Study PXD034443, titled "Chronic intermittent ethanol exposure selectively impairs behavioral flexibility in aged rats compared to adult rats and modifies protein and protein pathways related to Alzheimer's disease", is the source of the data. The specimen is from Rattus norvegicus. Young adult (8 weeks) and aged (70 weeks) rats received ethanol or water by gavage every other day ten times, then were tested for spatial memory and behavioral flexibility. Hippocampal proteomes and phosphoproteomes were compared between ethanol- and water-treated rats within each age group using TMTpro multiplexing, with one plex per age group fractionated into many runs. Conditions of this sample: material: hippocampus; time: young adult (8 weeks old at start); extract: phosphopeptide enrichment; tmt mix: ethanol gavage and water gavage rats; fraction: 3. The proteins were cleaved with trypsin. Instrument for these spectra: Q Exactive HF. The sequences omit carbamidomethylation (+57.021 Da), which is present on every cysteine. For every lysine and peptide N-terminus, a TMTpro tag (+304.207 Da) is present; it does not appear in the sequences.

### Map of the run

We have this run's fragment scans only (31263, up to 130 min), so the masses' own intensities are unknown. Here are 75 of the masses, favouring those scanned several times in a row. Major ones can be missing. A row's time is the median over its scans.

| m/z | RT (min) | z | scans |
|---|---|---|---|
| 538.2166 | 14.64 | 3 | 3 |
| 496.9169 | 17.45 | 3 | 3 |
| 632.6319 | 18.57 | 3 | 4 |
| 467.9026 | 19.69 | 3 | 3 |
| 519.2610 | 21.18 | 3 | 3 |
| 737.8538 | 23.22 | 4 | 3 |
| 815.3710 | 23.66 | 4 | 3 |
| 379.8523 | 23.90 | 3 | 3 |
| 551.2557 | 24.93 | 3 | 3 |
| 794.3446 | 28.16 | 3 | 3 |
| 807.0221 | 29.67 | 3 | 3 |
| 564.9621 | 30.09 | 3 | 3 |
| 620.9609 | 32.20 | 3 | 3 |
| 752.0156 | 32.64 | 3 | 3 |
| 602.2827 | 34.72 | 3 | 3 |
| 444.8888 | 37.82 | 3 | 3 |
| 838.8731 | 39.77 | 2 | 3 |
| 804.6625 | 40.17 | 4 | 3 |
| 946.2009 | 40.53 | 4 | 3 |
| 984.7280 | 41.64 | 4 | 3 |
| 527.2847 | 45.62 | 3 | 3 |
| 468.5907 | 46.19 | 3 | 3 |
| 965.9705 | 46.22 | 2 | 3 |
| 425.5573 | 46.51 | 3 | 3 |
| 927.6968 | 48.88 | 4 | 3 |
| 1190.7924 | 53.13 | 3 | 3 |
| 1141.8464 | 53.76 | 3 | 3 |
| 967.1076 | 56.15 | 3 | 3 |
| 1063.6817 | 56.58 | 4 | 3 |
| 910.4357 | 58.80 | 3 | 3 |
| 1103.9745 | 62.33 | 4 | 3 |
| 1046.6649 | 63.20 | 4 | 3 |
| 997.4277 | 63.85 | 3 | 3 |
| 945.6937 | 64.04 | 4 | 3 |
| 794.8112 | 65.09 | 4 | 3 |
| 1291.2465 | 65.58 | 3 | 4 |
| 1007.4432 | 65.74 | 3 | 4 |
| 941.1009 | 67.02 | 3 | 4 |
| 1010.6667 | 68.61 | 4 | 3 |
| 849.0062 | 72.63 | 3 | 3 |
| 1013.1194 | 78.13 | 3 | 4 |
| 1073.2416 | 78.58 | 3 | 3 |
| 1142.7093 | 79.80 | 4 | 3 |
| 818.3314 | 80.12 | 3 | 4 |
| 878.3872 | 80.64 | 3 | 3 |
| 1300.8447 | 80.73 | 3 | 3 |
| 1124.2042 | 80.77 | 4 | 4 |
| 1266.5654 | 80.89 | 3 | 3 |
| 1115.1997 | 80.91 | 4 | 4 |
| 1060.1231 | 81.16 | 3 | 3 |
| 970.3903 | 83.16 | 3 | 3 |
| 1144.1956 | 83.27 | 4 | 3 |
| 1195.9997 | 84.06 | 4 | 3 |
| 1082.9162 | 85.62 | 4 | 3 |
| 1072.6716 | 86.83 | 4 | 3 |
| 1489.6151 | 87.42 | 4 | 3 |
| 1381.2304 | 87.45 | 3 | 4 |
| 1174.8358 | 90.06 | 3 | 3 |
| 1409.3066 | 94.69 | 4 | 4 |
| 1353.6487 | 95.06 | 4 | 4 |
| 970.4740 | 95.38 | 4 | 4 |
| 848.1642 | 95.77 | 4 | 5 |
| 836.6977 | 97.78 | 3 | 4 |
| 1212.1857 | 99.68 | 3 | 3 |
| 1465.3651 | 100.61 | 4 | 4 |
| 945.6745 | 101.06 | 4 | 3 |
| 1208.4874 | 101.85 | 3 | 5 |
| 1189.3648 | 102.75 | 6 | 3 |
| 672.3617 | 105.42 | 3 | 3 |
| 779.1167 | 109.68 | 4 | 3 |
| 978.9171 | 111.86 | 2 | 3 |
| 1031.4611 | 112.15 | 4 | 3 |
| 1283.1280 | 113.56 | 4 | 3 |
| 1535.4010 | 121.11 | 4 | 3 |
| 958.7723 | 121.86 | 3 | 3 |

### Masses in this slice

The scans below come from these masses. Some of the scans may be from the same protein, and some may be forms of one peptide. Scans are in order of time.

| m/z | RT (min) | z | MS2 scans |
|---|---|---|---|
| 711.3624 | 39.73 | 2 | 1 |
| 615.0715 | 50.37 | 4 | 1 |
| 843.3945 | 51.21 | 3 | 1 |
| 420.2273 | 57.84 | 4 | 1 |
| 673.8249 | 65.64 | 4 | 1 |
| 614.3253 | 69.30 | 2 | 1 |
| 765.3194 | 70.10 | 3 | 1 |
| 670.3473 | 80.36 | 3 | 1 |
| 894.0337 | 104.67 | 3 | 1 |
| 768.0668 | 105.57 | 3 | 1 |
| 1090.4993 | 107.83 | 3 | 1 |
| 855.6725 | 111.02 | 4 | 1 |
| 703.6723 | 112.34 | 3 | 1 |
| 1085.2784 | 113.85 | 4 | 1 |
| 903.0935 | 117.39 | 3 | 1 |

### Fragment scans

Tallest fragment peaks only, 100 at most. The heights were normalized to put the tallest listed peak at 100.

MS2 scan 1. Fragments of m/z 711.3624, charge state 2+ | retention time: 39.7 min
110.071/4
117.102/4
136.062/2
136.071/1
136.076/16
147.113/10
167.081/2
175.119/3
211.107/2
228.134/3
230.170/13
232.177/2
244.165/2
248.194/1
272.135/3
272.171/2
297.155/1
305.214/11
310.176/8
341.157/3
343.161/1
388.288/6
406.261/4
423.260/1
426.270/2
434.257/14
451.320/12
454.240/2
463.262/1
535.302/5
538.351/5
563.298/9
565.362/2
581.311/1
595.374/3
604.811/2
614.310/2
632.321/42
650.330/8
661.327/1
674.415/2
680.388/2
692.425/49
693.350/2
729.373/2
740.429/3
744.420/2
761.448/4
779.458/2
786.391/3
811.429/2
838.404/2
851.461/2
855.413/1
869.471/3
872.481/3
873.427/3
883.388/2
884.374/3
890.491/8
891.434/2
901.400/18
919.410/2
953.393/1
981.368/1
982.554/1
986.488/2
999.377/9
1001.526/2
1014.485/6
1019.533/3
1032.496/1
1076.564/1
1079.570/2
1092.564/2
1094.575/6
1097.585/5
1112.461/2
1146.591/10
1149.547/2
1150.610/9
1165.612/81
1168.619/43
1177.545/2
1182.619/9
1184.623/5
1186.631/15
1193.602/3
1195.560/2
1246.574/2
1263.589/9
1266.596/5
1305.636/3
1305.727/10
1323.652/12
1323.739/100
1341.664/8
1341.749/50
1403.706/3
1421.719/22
What it could be:
1. EES[Phospho]PGSK - 99%
Protein: Family with sequence similarity 171, member B (Fam171b, D3ZTG3)
Explained peaks: y4 = 692.425; b3-H3PO4 = 632.321; prec = 1421.719; b1 = 434.257; y1 = 451.320; whole tag = 305.214; b2 = 563.298; y6-H3PO4 = 890.491; a2 = 535.302; y2 = 538.351; y5-H3PO4 = 761.448; a1 = 406.261; y3 = 595.374; b5 = 884.374; b5-H3PO4 = 786.391; b6-H3PO4 = 873.427; y4-H2O = 674.415; b4-H3PO4 = 729.373; b6-H2O = 953.393

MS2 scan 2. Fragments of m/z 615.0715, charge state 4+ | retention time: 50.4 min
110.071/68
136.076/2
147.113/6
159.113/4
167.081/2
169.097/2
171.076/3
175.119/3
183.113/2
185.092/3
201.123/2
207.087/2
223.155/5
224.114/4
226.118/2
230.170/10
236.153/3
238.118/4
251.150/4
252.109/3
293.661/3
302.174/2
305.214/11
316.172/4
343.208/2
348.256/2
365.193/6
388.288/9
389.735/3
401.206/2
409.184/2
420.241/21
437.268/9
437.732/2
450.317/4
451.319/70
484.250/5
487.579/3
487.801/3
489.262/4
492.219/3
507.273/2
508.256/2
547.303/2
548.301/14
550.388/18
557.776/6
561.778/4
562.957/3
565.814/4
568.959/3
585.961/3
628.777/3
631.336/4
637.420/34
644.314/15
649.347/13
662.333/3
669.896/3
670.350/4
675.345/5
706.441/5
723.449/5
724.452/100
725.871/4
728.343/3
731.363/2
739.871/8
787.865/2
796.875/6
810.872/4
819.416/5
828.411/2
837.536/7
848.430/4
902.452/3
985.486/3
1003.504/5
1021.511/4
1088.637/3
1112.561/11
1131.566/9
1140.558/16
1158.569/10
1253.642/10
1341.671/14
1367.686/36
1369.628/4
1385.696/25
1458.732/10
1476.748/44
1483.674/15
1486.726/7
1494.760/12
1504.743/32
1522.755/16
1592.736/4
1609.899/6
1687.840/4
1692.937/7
What it could be:
1. DQTTS[Phospho]TTHINHISSVK - 60%
2. DQTT[Phospho]STTHINHISSVK - 15%
3. DQTTSTT[Phospho]HINHISSVK - 10%
4. DQTTST[Phospho]THINHISSVK - 10%
Protein: Family with sequence similarity 171, member B (Fam171b, D3ZTG3)
Explained peaks for the leading candidate: y4 = 724.452; y1 = 451.319; imm H = 110.071; y3 = 637.420; b10-H3PO4 = 1385.696; b1 = 420.241; y2 = 550.388; b11-H3PO4 = 1522.755; b10 = 1483.674; b2 = 548.301; b3 = 649.347; whole tag = 305.214; b8-H3PO4 = 1158.569; y5 = 837.536; y12-H3PO4 = 1609.899; internal-HIN = 365.193; internal-HI-CO = 223.155; y4-H2O = 706.441; b5-H3PO4 = 819.416; b3-H2O = 631.336; b7-H3PO4 = 1021.511; b11²⁺ = 810.872; internal-NH-CO = 224.114; b9 = 1369.628; internal-HI = 251.150; y9²⁺ = 669.896; internal-NH = 252.109; y7 = 1088.637; b8²⁺ = 628.777; y6²⁺ = 487.801; internal-IS-H2O = 183.113; internal-IS = 201.123

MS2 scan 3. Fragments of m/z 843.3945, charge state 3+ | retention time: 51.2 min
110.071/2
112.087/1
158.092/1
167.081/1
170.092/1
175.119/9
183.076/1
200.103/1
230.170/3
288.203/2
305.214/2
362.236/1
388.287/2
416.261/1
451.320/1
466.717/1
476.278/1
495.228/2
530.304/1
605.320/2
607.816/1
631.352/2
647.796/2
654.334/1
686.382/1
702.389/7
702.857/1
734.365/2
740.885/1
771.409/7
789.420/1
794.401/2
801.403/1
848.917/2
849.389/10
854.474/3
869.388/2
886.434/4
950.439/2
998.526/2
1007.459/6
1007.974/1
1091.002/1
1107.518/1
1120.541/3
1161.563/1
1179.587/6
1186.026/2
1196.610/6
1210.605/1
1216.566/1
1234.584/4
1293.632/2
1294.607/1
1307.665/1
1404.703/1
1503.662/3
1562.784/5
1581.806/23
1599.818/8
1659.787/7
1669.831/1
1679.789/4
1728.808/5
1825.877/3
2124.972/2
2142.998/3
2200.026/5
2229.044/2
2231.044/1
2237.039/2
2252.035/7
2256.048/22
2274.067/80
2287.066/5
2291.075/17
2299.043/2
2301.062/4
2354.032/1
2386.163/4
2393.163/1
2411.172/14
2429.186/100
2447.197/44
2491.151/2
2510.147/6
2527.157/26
What it could be:
1. GNEEDTGLNPGRDS[Phospho]ATNQIR - 99%
Protein: Receptor-type tyrosine-protein phosphatase zeta (Ptprz1, Q62656)
Explained peaks: y15-H3PO4 = 1581.806; b5 = 849.389; y1 = 175.119; y7-H3PO4 = 771.409; y6 = 702.389; b13 = 1659.787; b7 = 1007.459; y11-H3PO4 = 1196.610; b14-H3PO4 = 1728.808; y8-H3PO4 = 886.434; b9 = 1234.584; y15 = 1679.789; b18-H3PO4 = 2142.998; y17-H3PO4 = 1825.877; b8 = 1120.541; b4 = 734.365; y16-H3PO4²⁺ = 848.917; y11²⁺ = 647.796; b3 = 605.320; y2 = 288.203; y5 = 631.352; b6 = 950.439; y7 = 869.388; whole tag = 305.214; y4 = 530.304; b17-H3PO4²⁺ = 1007.974; y1-NH3 = 158.092; y3 = 416.261; b2 = 476.278; b9-H2O = 1216.566; b1 = 362.236; y14-H3PO4²⁺ = 740.885; imm R-NH3 = 112.087

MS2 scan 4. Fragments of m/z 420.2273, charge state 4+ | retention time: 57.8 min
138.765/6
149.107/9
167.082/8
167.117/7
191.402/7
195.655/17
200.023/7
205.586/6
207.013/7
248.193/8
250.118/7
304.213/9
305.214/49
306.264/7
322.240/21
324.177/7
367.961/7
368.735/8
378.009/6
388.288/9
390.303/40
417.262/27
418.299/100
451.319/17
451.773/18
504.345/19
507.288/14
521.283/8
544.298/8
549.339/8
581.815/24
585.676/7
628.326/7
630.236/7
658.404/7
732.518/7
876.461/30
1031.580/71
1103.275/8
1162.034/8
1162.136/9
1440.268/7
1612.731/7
What it could be:
1. IMES[Phospho]PERK - 99%
Protein: Disks large-associated protein 2 (Dlgap2, P97837)
Explained peaks: b1 = 418.299; y6-H3PO4 = 1031.580; whole tag = 305.214; a1 = 390.303; y4²⁺ = 417.262; y7-H3PO4²⁺ = 581.815; y5-H3PO4²⁺ = 451.773; y1 = 451.319; y2²⁺ = 304.213; b2 = 549.339; y3²⁺ = 368.735

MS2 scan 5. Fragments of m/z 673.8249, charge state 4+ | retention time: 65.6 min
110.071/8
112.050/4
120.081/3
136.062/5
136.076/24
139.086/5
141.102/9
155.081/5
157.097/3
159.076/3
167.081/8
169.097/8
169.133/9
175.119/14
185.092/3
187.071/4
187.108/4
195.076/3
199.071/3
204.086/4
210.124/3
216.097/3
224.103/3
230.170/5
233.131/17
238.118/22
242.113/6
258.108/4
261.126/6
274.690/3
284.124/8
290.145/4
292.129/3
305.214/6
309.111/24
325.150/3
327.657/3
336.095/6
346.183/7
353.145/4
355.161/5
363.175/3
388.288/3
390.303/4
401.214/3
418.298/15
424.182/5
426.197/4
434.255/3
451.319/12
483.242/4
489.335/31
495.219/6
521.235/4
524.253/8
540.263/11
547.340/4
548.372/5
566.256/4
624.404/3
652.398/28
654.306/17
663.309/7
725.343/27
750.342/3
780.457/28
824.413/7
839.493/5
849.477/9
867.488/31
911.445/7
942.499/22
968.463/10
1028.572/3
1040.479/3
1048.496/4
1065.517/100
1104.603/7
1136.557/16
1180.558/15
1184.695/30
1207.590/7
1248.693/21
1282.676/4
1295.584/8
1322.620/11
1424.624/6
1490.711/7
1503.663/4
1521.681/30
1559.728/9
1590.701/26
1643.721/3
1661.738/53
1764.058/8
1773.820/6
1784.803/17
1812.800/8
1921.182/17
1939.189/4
What it could be:
1. IAYQSPAS[Phospho]PADAAPGSVANGHGGGR - 99%
Protein: Ubiquitin-associated protein 2 (Ubap2, A0A0G2JYI7)
Explained peaks: y12 = 1065.517; b5 = 867.488; b2 = 489.335; b4 = 780.457; b3 = 652.398; y8 = 725.343; imm Y = 136.076; y7 = 654.306; y13 = 1136.557; b1 = 418.298; y1 = 175.119; y6 = 540.263; y15 = 1322.620; y11 = 968.463; b5-H2O = 849.477; y18-H3PO4 = 1559.728; internal-PA-CO = 141.102; imm H = 110.071; internal-PA = 169.097; internal-PAD = 284.124; y12-H2O²⁺ = 524.253; internal-SP-H2O = 167.081; y4 = 346.183; y10 = 911.445; y9 = 824.413; b8-H3PO4 = 1104.603; y14 = 1207.590; y17 = 1490.711; whole tag = 305.214; internal-PAS[Phospho] = 336.095; internal-PGS = 242.113; internal-PG = 155.081; internal-PADA = 355.161; a5 = 839.493; internal-PADAA = 426.197; y12-NH3 = 1048.496; a1 = 390.303; internal-ADA = 258.108; internal-SV = 187.108; internal-AD = 187.071; y5 = 483.242; internal-PGS-H2O = 224.103; internal-SP-CO = 157.097; internal-YQ = 292.129; a3 = 624.404; internal-AD-CO = 159.076; internal-SP = 185.092; y7²⁺ = 327.657; y8²⁺ = 363.175; internal-QS = 216.097

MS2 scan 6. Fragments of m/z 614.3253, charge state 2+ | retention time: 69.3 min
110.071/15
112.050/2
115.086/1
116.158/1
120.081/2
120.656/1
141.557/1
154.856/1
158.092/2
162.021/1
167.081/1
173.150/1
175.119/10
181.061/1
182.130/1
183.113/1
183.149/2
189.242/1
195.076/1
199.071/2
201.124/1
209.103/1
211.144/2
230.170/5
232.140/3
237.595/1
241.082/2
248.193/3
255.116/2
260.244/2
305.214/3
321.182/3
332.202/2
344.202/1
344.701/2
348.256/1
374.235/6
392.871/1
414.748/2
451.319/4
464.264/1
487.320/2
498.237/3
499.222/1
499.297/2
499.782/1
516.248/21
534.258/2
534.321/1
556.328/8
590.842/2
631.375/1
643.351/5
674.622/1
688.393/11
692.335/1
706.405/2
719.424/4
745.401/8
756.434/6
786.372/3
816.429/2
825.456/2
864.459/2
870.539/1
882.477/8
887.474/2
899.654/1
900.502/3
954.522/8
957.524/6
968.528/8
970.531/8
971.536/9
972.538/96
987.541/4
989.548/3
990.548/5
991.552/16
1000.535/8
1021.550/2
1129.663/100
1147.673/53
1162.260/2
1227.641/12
What it could be:
1. S[Phospho]LSGGPLGR - 90%
Protein: Transmembrane protein 151A (Tmem151a, M0RAG0)
Explained peaks: prec = 1227.641; b5-H3PO4 = 688.393; y1 = 175.119; y8 = 756.434; y7 = 643.351; b5 = 786.372; whole tag = 305.214; y2 = 232.140; y1-NH3 = 158.092; b2-H3PO4 = 487.320; y5 = 499.297; b4-H3PO4 = 631.375

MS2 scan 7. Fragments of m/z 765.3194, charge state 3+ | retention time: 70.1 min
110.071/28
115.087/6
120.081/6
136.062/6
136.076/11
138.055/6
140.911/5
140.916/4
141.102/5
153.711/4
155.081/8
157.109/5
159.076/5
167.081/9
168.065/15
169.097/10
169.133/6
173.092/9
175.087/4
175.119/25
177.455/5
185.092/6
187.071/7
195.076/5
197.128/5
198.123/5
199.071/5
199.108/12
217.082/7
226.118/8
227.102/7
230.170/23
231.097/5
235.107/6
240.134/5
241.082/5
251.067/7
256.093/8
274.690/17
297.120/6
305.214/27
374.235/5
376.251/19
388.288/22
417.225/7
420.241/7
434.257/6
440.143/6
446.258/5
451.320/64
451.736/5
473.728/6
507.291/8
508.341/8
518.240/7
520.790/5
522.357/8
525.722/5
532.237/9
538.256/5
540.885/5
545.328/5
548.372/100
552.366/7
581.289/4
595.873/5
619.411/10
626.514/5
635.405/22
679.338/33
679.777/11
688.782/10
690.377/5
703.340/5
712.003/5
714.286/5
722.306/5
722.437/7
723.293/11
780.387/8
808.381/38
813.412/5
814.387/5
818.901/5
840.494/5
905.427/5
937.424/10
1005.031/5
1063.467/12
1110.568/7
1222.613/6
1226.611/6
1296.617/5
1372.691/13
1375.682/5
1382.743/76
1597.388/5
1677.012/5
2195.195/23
What it could be:
1. AMGDEES[Phospho]GES[Phospho]DSSPK - 95%
Protein: Disks large-associated protein 2 (Dlgap2, P97837)
Explained peaks: y2 = 548.372; y1 = 451.320; b5 = 808.381; b4 = 679.338; whole tag = 305.214; y3 = 635.405; b1 = 376.251; y2²⁺ = 274.690; b8-H3PO4 = 1063.467; b6 = 937.424; a5 = 780.387; b2 = 507.291; y4 = 722.437

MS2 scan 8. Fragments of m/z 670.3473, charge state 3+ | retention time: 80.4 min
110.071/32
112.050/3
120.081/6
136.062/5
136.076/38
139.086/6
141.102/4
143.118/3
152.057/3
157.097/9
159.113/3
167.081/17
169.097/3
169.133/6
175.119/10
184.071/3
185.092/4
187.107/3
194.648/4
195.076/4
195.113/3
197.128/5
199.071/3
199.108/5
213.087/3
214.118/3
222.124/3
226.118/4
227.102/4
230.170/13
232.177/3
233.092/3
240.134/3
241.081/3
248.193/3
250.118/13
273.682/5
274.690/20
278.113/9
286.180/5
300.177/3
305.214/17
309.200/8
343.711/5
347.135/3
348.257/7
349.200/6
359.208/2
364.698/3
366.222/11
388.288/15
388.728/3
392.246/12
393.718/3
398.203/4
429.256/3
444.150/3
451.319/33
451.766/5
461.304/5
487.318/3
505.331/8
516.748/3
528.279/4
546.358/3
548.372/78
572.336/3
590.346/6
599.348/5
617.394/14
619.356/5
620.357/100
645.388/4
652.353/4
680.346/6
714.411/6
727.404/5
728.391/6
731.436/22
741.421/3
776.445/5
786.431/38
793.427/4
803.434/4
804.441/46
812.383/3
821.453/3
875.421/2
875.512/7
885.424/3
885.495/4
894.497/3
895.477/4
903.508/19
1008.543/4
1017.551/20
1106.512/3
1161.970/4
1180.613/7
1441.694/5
What it could be:
1. SLDPSVNYNS[Phospho]PK - 99%
Protein: Disks large-associated protein 2 (Dlgap2, P97837)
Explained peaks: b3 = 620.357; y2 = 548.372; b5 = 804.441; imm Y = 136.076; b5-H2O = 786.431; y1 = 451.319; y4-H3PO4 = 731.436; y2²⁺ = 274.690; b7 = 1017.551; b6 = 903.508; whole tag = 305.214; internal-PS-H2O = 167.081; y3-H3PO4 = 617.394; internal-NY-CO = 250.118; b1 = 392.246; y4-H3PO4²⁺ = 366.222; internal-PS-CO = 157.097; internal-NY = 278.113; y3-H3PO4²⁺ = 309.200; b2 = 505.331; a6 = 875.512; b8 = 1180.613; a5 = 776.445; b6-H2O = 885.495; internal-PS = 185.092; y6-H3PO4 = 1008.543; internal-PSVN = 398.203; internal-SV-H2O = 169.097; internal-VN = 214.118; internal-SV = 187.107; b2-H2O = 487.318; internal-DP = 213.087; y5-H3PO4 = 894.497; internal-SV-CO = 159.113; y6 = 1106.512; y4-NH3 = 812.383

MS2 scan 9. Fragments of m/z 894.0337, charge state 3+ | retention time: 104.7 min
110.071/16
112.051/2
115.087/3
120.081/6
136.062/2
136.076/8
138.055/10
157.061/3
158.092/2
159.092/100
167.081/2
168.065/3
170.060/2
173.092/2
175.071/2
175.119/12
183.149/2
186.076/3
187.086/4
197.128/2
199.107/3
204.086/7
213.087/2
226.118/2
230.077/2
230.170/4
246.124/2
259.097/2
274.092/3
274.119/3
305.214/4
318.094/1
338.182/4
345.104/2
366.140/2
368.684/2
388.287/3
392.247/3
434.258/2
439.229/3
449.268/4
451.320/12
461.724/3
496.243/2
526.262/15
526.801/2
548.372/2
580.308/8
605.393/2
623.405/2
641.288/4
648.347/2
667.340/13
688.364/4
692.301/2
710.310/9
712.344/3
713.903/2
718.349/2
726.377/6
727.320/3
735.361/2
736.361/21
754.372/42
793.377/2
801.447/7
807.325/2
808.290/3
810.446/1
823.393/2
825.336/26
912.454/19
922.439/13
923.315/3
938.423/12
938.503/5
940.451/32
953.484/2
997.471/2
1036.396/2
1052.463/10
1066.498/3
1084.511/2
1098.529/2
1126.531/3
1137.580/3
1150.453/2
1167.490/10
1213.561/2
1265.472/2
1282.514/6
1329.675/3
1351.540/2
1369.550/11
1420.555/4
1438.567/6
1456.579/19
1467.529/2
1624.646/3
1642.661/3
What it could be:
1. SGMSSWWSSDDNLDS[Phospho]DSTYR - 99%
Protein: Disks large-associated protein 2 (Dlgap2, P97837)
Explained peaks: imm W = 159.092; b5 = 754.372; b6 = 940.451; y7-H3PO4 = 825.336; b5-H2O = 736.361; y13-H3PO4 = 1456.579; a6 = 912.454; y4 = 526.262; b4 = 667.340; b6-H2O = 922.439; y8-H3PO4 = 938.423; y1 = 175.119; y12-H3PO4 = 1369.550; y9-H3PO4 = 1052.463; y10-H3PO4 = 1167.490; y6-H3PO4 = 710.310; imm Y = 136.076; b3 = 580.308; a5 = 726.377; y11-H3PO4 = 1282.514; y2 = 338.182; b2 = 449.268; y5 = 641.288; whole tag = 305.214; b1 = 392.247; y6 = 808.290; b7 = 1126.531; internal-SS-H2O = 157.061; internal-SW = 274.119; y3 = 439.229; y14-H3PO4 = 1642.661; y7 = 923.315; a7 = 1098.529; internal-SW-CO = 246.124; b8 = 1213.561; y12 = 1467.529; internal-DDN = 345.104; y10 = 1265.472; internal-SS = 175.071; y8 = 1036.396; y1-NH3 = 158.092; internal-DN = 230.077; internal-SDD = 318.094

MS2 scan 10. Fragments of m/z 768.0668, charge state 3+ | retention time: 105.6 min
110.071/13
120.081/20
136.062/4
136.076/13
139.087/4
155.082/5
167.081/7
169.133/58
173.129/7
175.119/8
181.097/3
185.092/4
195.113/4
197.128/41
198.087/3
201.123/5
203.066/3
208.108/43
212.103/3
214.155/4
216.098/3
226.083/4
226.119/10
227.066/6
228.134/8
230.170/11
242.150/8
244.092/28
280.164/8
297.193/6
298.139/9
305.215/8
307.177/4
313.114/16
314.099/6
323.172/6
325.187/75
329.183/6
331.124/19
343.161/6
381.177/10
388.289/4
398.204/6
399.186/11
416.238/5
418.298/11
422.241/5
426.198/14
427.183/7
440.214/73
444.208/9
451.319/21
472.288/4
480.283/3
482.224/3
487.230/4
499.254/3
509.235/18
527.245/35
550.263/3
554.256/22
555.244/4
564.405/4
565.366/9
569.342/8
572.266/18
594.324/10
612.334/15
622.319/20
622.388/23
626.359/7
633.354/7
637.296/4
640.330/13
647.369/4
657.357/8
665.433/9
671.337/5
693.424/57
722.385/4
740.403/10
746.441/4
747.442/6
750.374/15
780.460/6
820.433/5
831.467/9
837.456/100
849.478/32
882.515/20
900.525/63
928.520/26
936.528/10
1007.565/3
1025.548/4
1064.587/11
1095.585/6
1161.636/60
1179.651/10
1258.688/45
What it could be:
1. LFGASS[Phospho]PPPGAVPNGPPLSR - 98%
Protein: Transmembrane protein 151A (Tmem151a, M0RAG0)
Explained peaks: y8 = 837.456; internal-PGAV = 325.187; y12 = 1161.636; b4 = 693.424; y13 = 1258.688; b6-H3PO4 = 849.478; b3 = 622.388; imm F = 120.081; y11 = 1064.587; b1 = 418.298; y9 = 936.528; internal-PGA = 226.119; y7 = 740.403; b2 = 565.366; a4 = 665.433; y5 = 569.342; y1 = 175.119; whole tag = 305.215; y4-NH3²⁺ = 228.134; y6 = 626.359; internal-PPGA = 323.172; b5 = 780.460; internal-PPGAV = 422.241; y8-NH3 = 820.433; y4 = 472.288; y10 = 1007.565; internal-GAS = 216.098; internal-GAS-H2O = 198.087

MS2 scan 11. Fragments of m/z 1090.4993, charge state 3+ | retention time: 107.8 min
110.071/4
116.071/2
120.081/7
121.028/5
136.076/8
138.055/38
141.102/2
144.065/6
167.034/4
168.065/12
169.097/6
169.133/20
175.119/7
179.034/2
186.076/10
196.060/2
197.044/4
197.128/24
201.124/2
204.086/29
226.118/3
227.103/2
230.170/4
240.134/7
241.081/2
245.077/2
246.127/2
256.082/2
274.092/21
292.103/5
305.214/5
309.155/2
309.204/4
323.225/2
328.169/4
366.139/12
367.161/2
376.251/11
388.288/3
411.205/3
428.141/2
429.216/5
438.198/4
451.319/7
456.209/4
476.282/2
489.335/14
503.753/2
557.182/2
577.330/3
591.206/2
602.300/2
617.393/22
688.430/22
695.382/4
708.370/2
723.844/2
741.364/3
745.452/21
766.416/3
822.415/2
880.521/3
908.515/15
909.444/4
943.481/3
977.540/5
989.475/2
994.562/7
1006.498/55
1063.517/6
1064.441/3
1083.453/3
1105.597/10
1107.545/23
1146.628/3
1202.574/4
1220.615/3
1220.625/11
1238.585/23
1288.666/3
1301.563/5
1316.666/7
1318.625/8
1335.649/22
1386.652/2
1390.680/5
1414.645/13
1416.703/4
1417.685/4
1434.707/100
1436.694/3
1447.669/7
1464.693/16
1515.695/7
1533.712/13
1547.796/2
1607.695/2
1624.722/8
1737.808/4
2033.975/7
What it could be:
1. AIQAGYS[Phospho]QDDECIPVMTPSNMTSTIR - 99%
Protein: Disks large-associated protein 2 (Dlgap2, P97837)
Explained peaks: y13 = 1434.707; y9 = 1006.498; internal-PV = 197.128; y10 = 1107.545; y11 = 1238.585; b10-H3PO4 = 1335.649; b4 = 688.430; b3 = 617.393; b5 = 745.452; internal-PV-CO = 169.133; b11-H3PO4 = 1464.693; b6 = 908.515; b2 = 489.335; b9-H3PO4 = 1220.625; b1 = 376.251; b8-H3PO4 = 1105.597; imm Y = 136.076; b12-H3PO4 = 1624.722; y1 = 175.119; b9-NH3 = 1301.563; internal-PVMT = 429.216; whole tag = 305.214; b7-H3PO4 = 977.540; y13-NH3 = 1417.685; internal-PVM = 328.169; y8 = 909.444; y13-H2O = 1416.703; b13-H3PO4 = 1737.808; a6 = 880.521; y5 = 577.330; y9-NH3 = 989.475; y14 = 1547.796; y9²⁺ = 503.753; y7 = 822.415; internal-DE = 245.077; y6 = 708.370; y4 = 476.282

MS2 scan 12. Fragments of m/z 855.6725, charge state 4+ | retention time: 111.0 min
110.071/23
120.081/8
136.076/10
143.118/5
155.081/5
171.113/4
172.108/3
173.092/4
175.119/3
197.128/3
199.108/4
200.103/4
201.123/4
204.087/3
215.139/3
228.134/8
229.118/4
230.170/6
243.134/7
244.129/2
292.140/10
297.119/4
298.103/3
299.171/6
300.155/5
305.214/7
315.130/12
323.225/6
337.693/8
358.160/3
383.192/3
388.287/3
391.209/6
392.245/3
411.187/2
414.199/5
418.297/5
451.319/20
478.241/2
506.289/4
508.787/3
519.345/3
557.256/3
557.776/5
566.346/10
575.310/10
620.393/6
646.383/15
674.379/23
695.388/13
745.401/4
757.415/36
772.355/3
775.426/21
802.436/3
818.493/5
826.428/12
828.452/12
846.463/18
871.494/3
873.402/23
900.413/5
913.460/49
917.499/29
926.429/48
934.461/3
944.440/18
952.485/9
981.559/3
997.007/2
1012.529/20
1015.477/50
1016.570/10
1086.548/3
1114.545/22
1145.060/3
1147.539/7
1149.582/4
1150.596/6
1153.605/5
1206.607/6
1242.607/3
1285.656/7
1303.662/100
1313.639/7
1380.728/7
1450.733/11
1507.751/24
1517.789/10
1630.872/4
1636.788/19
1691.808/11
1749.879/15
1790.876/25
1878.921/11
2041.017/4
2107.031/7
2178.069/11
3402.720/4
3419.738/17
What it could be:
1. SNS[Phospho]VTAAVQADLELEGFPGHVSMEDK - 99%
Protein: Disks large-associated protein 2 (Dlgap2, P97837)
Explained peaks: y9 = 1303.662; b7 = 1015.477; y5 = 913.460; b6-H2O = 926.429; b7-H3PO4 = 917.499; y11 = 1507.751; imm H = 110.071; b4-H3PO4 = 674.379; b5 = 873.402; b8 = 1114.545; b5-H3PO4 = 775.426; y1 = 451.319; y6 = 1012.529; y12 = 1636.788; b6 = 944.440; b6-H3PO4 = 846.463; y13 = 1749.879; y3 = 695.388; internal-QAD = 315.130; y4 = 826.428; y10 = 1450.733; y17 = 2178.069; y14 = 1878.921; internal-PGH = 292.140; y2 = 566.346; b8-H3PO4 = 1016.570; imm F = 120.081; internal-VQ = 228.134; whole tag = 305.214; y9-H2O = 1285.656; y16 = 2107.031; b10 = 1313.639; internal-LE = 243.134; y8 = 1206.607; internal-PGHV = 391.209; internal-AVQ = 299.171; internal-VQAD = 414.199; internal-PG = 155.081; internal-AV-CO = 143.118; internal-ADL = 300.155; internal-AV = 171.113; b2 = 506.289; internal-TA = 173.092; y7 = 1149.582; internal-VT = 201.123; internal-DL = 229.118; internal-QA = 200.103; internal-DLE = 358.160; b9 = 1242.607; internal-LE-CO = 215.139; a8 = 1086.548; b1 = 392.245; y18-NH3²⁺ = 1145.060; b4 = 772.355; internal-QA-CO = 172.108; internal-TAA = 244.129; internal-PGHVS = 478.241

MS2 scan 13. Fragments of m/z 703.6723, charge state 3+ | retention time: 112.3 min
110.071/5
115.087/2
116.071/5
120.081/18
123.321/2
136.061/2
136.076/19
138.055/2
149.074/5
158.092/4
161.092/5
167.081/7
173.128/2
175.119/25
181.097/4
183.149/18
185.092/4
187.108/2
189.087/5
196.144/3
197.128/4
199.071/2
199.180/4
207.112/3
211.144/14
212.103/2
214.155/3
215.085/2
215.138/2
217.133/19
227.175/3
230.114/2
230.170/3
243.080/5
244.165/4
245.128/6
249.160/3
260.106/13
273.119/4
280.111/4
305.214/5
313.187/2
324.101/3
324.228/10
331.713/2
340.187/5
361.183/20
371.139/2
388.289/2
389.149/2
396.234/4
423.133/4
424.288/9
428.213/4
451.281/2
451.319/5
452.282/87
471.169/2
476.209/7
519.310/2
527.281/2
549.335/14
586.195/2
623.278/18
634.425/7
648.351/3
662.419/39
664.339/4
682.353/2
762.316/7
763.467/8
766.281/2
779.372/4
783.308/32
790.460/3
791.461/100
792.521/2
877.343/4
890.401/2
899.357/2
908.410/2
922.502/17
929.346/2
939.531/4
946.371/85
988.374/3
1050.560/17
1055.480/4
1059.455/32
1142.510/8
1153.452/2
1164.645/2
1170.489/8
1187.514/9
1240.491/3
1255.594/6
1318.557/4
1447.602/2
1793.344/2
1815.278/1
What it could be:
1. FPLEMQIYCFDADR - 99%
Protein: Receptor-type tyrosine-protein phosphatase zeta (Ptprz1, Q62656)
Explained peaks: b4 = 791.461; b1 = 452.282; y7 = 946.371; b3 = 662.419; y6 = 783.308; y8 = 1059.455; y1 = 175.119; y3 = 361.183; imm Y = 136.076; y5 = 623.278; imm F = 120.081; internal-PL-CO = 183.149; b5 = 922.502; b6 = 1050.560; internal-PL = 211.144; b2 = 549.335; internal-MQ = 260.106; y9 = 1187.514; a1 = 424.288; y9-NH3 = 1170.489; a4 = 763.467; y4 = 476.209; a3 = 634.425; internal-PLE = 340.187; whole tag = 305.214; internal-CFD = 423.133; y10 = 1318.557; y2-NH3 = 273.119; y3²⁺ = 181.097; y1-NH3 = 158.092; internal-YC = 324.101; internal-EMQ-H2O = 371.139; y6-NH3 = 766.281; y11 = 1447.602; y7-NH3 = 929.346; internal-YCF = 471.169; internal-YCFD = 586.195; internal-EMQ = 389.149

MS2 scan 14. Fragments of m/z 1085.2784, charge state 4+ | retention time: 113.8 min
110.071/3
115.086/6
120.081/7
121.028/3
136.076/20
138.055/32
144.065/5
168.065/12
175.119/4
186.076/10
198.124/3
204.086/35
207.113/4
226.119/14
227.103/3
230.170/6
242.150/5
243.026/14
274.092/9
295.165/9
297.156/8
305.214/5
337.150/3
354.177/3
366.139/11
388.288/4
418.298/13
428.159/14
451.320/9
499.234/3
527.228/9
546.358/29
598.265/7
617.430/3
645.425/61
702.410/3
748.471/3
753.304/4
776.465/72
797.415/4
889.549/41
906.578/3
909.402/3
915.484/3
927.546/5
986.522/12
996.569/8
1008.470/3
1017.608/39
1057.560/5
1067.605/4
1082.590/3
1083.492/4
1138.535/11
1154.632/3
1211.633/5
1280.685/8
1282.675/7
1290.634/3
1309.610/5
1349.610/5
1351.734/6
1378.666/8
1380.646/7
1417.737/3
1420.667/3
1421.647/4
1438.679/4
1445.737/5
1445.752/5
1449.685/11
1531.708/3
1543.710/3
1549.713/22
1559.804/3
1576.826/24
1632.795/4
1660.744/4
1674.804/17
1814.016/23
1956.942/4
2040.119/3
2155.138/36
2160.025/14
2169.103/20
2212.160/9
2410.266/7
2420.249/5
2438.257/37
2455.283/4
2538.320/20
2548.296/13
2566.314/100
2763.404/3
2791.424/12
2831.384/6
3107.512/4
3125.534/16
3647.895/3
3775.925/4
What it could be:
1. LQVMIQPSEDIVRPEN[Deamidated]GPEQPQAGS[Phospho]SAS[Phospho]KEAYI - 90%
Protein: Sodium- and chloride-dependent GABA transporter 1 (Slc6a1, P23978)
Explained peaks: b20 = 2566.314; b4 = 776.465; b3 = 645.425; b5 = 889.549; b6 = 1017.608; b19 = 2438.257; b16 = 2155.138; b2 = 546.358; b13 = 1814.016; imm Y = 136.076; a20 = 2538.320; y13-H3PO4 = 1674.804; internal-QP = 226.119; b1 = 418.298; b20-H2O = 2548.296; b22 = 2791.424; y11-H3PO4 = 1449.685; b17 = 2212.160; y2 = 295.165; y10-H3PO4 = 1378.666; internal-PQA = 297.156; y6-H3PO4 = 996.569; a19 = 2410.266; whole tag = 305.214; b19-H2O = 2420.249; internal-IQ = 242.150; b10 = 1445.752; y5 = 927.546; y7-H3PO4 = 1067.605; internal-QP-CO = 198.124; internal-QPQ = 354.177; a3 = 617.430; b15 = 2040.119; y8-H3PO4 = 1154.632; a4 = 748.471; internal-PE = 227.103

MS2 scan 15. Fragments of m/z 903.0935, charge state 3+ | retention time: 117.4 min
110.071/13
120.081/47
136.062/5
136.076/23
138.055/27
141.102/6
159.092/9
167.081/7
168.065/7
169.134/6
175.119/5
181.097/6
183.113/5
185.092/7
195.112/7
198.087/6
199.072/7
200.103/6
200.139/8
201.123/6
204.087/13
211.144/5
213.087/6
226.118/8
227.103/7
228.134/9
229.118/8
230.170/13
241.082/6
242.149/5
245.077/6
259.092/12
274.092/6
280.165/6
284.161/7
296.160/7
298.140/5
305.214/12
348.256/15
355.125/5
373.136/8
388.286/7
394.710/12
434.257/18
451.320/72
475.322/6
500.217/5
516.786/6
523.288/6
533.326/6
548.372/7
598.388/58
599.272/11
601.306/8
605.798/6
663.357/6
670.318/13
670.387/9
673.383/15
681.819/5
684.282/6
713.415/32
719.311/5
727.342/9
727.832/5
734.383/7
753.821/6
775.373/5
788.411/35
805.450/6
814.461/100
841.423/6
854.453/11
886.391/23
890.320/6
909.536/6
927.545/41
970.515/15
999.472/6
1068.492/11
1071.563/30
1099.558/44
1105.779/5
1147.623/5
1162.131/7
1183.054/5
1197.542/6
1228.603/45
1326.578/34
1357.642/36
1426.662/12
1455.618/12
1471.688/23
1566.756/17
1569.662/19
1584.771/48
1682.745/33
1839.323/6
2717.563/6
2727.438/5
What it could be:
1. EVS[Phospho]ADLS[Phospho]EEENLLTDFK - 99%
Protein: Receptor-type tyrosine-protein phosphatase zeta (Ptprz1, Q62656)
Explained peaks: y4 = 814.461; y1 = 451.320; y2 = 598.388; imm F = 120.081; y5 = 927.545; b5-H3PO4 = 788.411; b9-H3PO4 = 1326.578; b12-H3PO4 = 1682.745; y3 = 713.415; b5 = 886.391; b11-H3PO4 = 1569.662; b1 = 434.257; b4-H3PO4 = 673.383; internal-EE = 259.092; whole tag = 305.214; b10-H3PO4 = 1455.618; b7-H3PO4 = 1068.492; internal-NL = 228.134; internal-DL = 229.118; internal-NL-CO = 200.139; internal-EEN = 373.136; internal-DL-CO = 201.123; b2 = 533.326; y5-H2O = 909.536; internal-EE-H2O = 241.082; b6 = 999.472; b8-H3PO4 = 1197.542; internal-EEN-H2O = 355.125

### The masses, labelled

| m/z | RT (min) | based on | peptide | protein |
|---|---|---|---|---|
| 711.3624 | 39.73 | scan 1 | EES[Phospho]PGSK | Fam171b |
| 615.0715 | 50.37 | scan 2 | DQTTS[Phospho]TTHINHISSVK (site uncertain) | Fam171b |
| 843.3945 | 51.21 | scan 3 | GNEEDTGLNPGRDS[Phospho]ATNQIR | Ptprz1 |
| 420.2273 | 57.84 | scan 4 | IMES[Phospho]PERK | Dlgap2 |
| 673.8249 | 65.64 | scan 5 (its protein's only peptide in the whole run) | IAYQSPAS[Phospho]PADAAPGSVANGHGGGR | Ubap2 (rests on one peptide) |
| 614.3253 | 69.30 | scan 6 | S[Phospho]LSGGPLGR | Tmem151a |
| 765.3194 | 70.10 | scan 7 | AMGDEES[Phospho]GES[Phospho]DSSPK | Dlgap2 |
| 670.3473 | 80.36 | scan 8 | SLDPSVNYNS[Phospho]PK | Dlgap2 |
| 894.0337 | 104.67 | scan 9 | SGMSSWWSSDDNLDS[Phospho]DSTYR | Dlgap2 |
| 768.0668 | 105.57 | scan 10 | LFGASS[Phospho]PPPGAVPNGPPLSR | Tmem151a |
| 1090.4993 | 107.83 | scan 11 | AIQAGYS[Phospho]QDDECIPVMTPSNMTSTIR | Dlgap2 |
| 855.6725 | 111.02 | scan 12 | SNS[Phospho]VTAAVQADLELEGFPGHVSMEDK | Dlgap2 |
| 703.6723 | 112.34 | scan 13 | FPLEMQIYCFDADR | Ptprz1 |
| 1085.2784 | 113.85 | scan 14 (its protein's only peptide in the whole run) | LQVMIQPSEDIVRPEN[Deamidated]GPEQPQAGS[Phospho]SAS[Phospho]KEAYI | Slc6a1 (rests on one peptide) |
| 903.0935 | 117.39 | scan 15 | EVS[Phospho]ADLS[Phospho]EEENLLTDFK | Ptprz1 |

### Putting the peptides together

- Scans 1 and 2: 2 peptides of Family with sequence similarity 171, member B (Fam171b, D3ZTG3). These scans cover residues 397-412 and 773-779 of its 823 residues.
- Scans 3, 13 and 15: 3 peptides of Receptor-type tyrosine-protein phosphatase zeta (Ptprz1, Q62656). These scans cover residues 149-162, 436-455 and 570-586 of its 2316 residues.
- Scans 4, 7, 8, 9, 11 and 12: 6 peptides of Disks large-associated protein 2 (Dlgap2, P97837). These scans cover residues 294-313, 444-458, 499-510, 578-603, 774-799 and 980-987 of its 1059 residues.
- Scans 6 and 10: 2 peptides of Transmembrane protein 151A (Tmem151a, M0RAG0). These scans cover residues 544-563 and 647-655 of its 694 residues.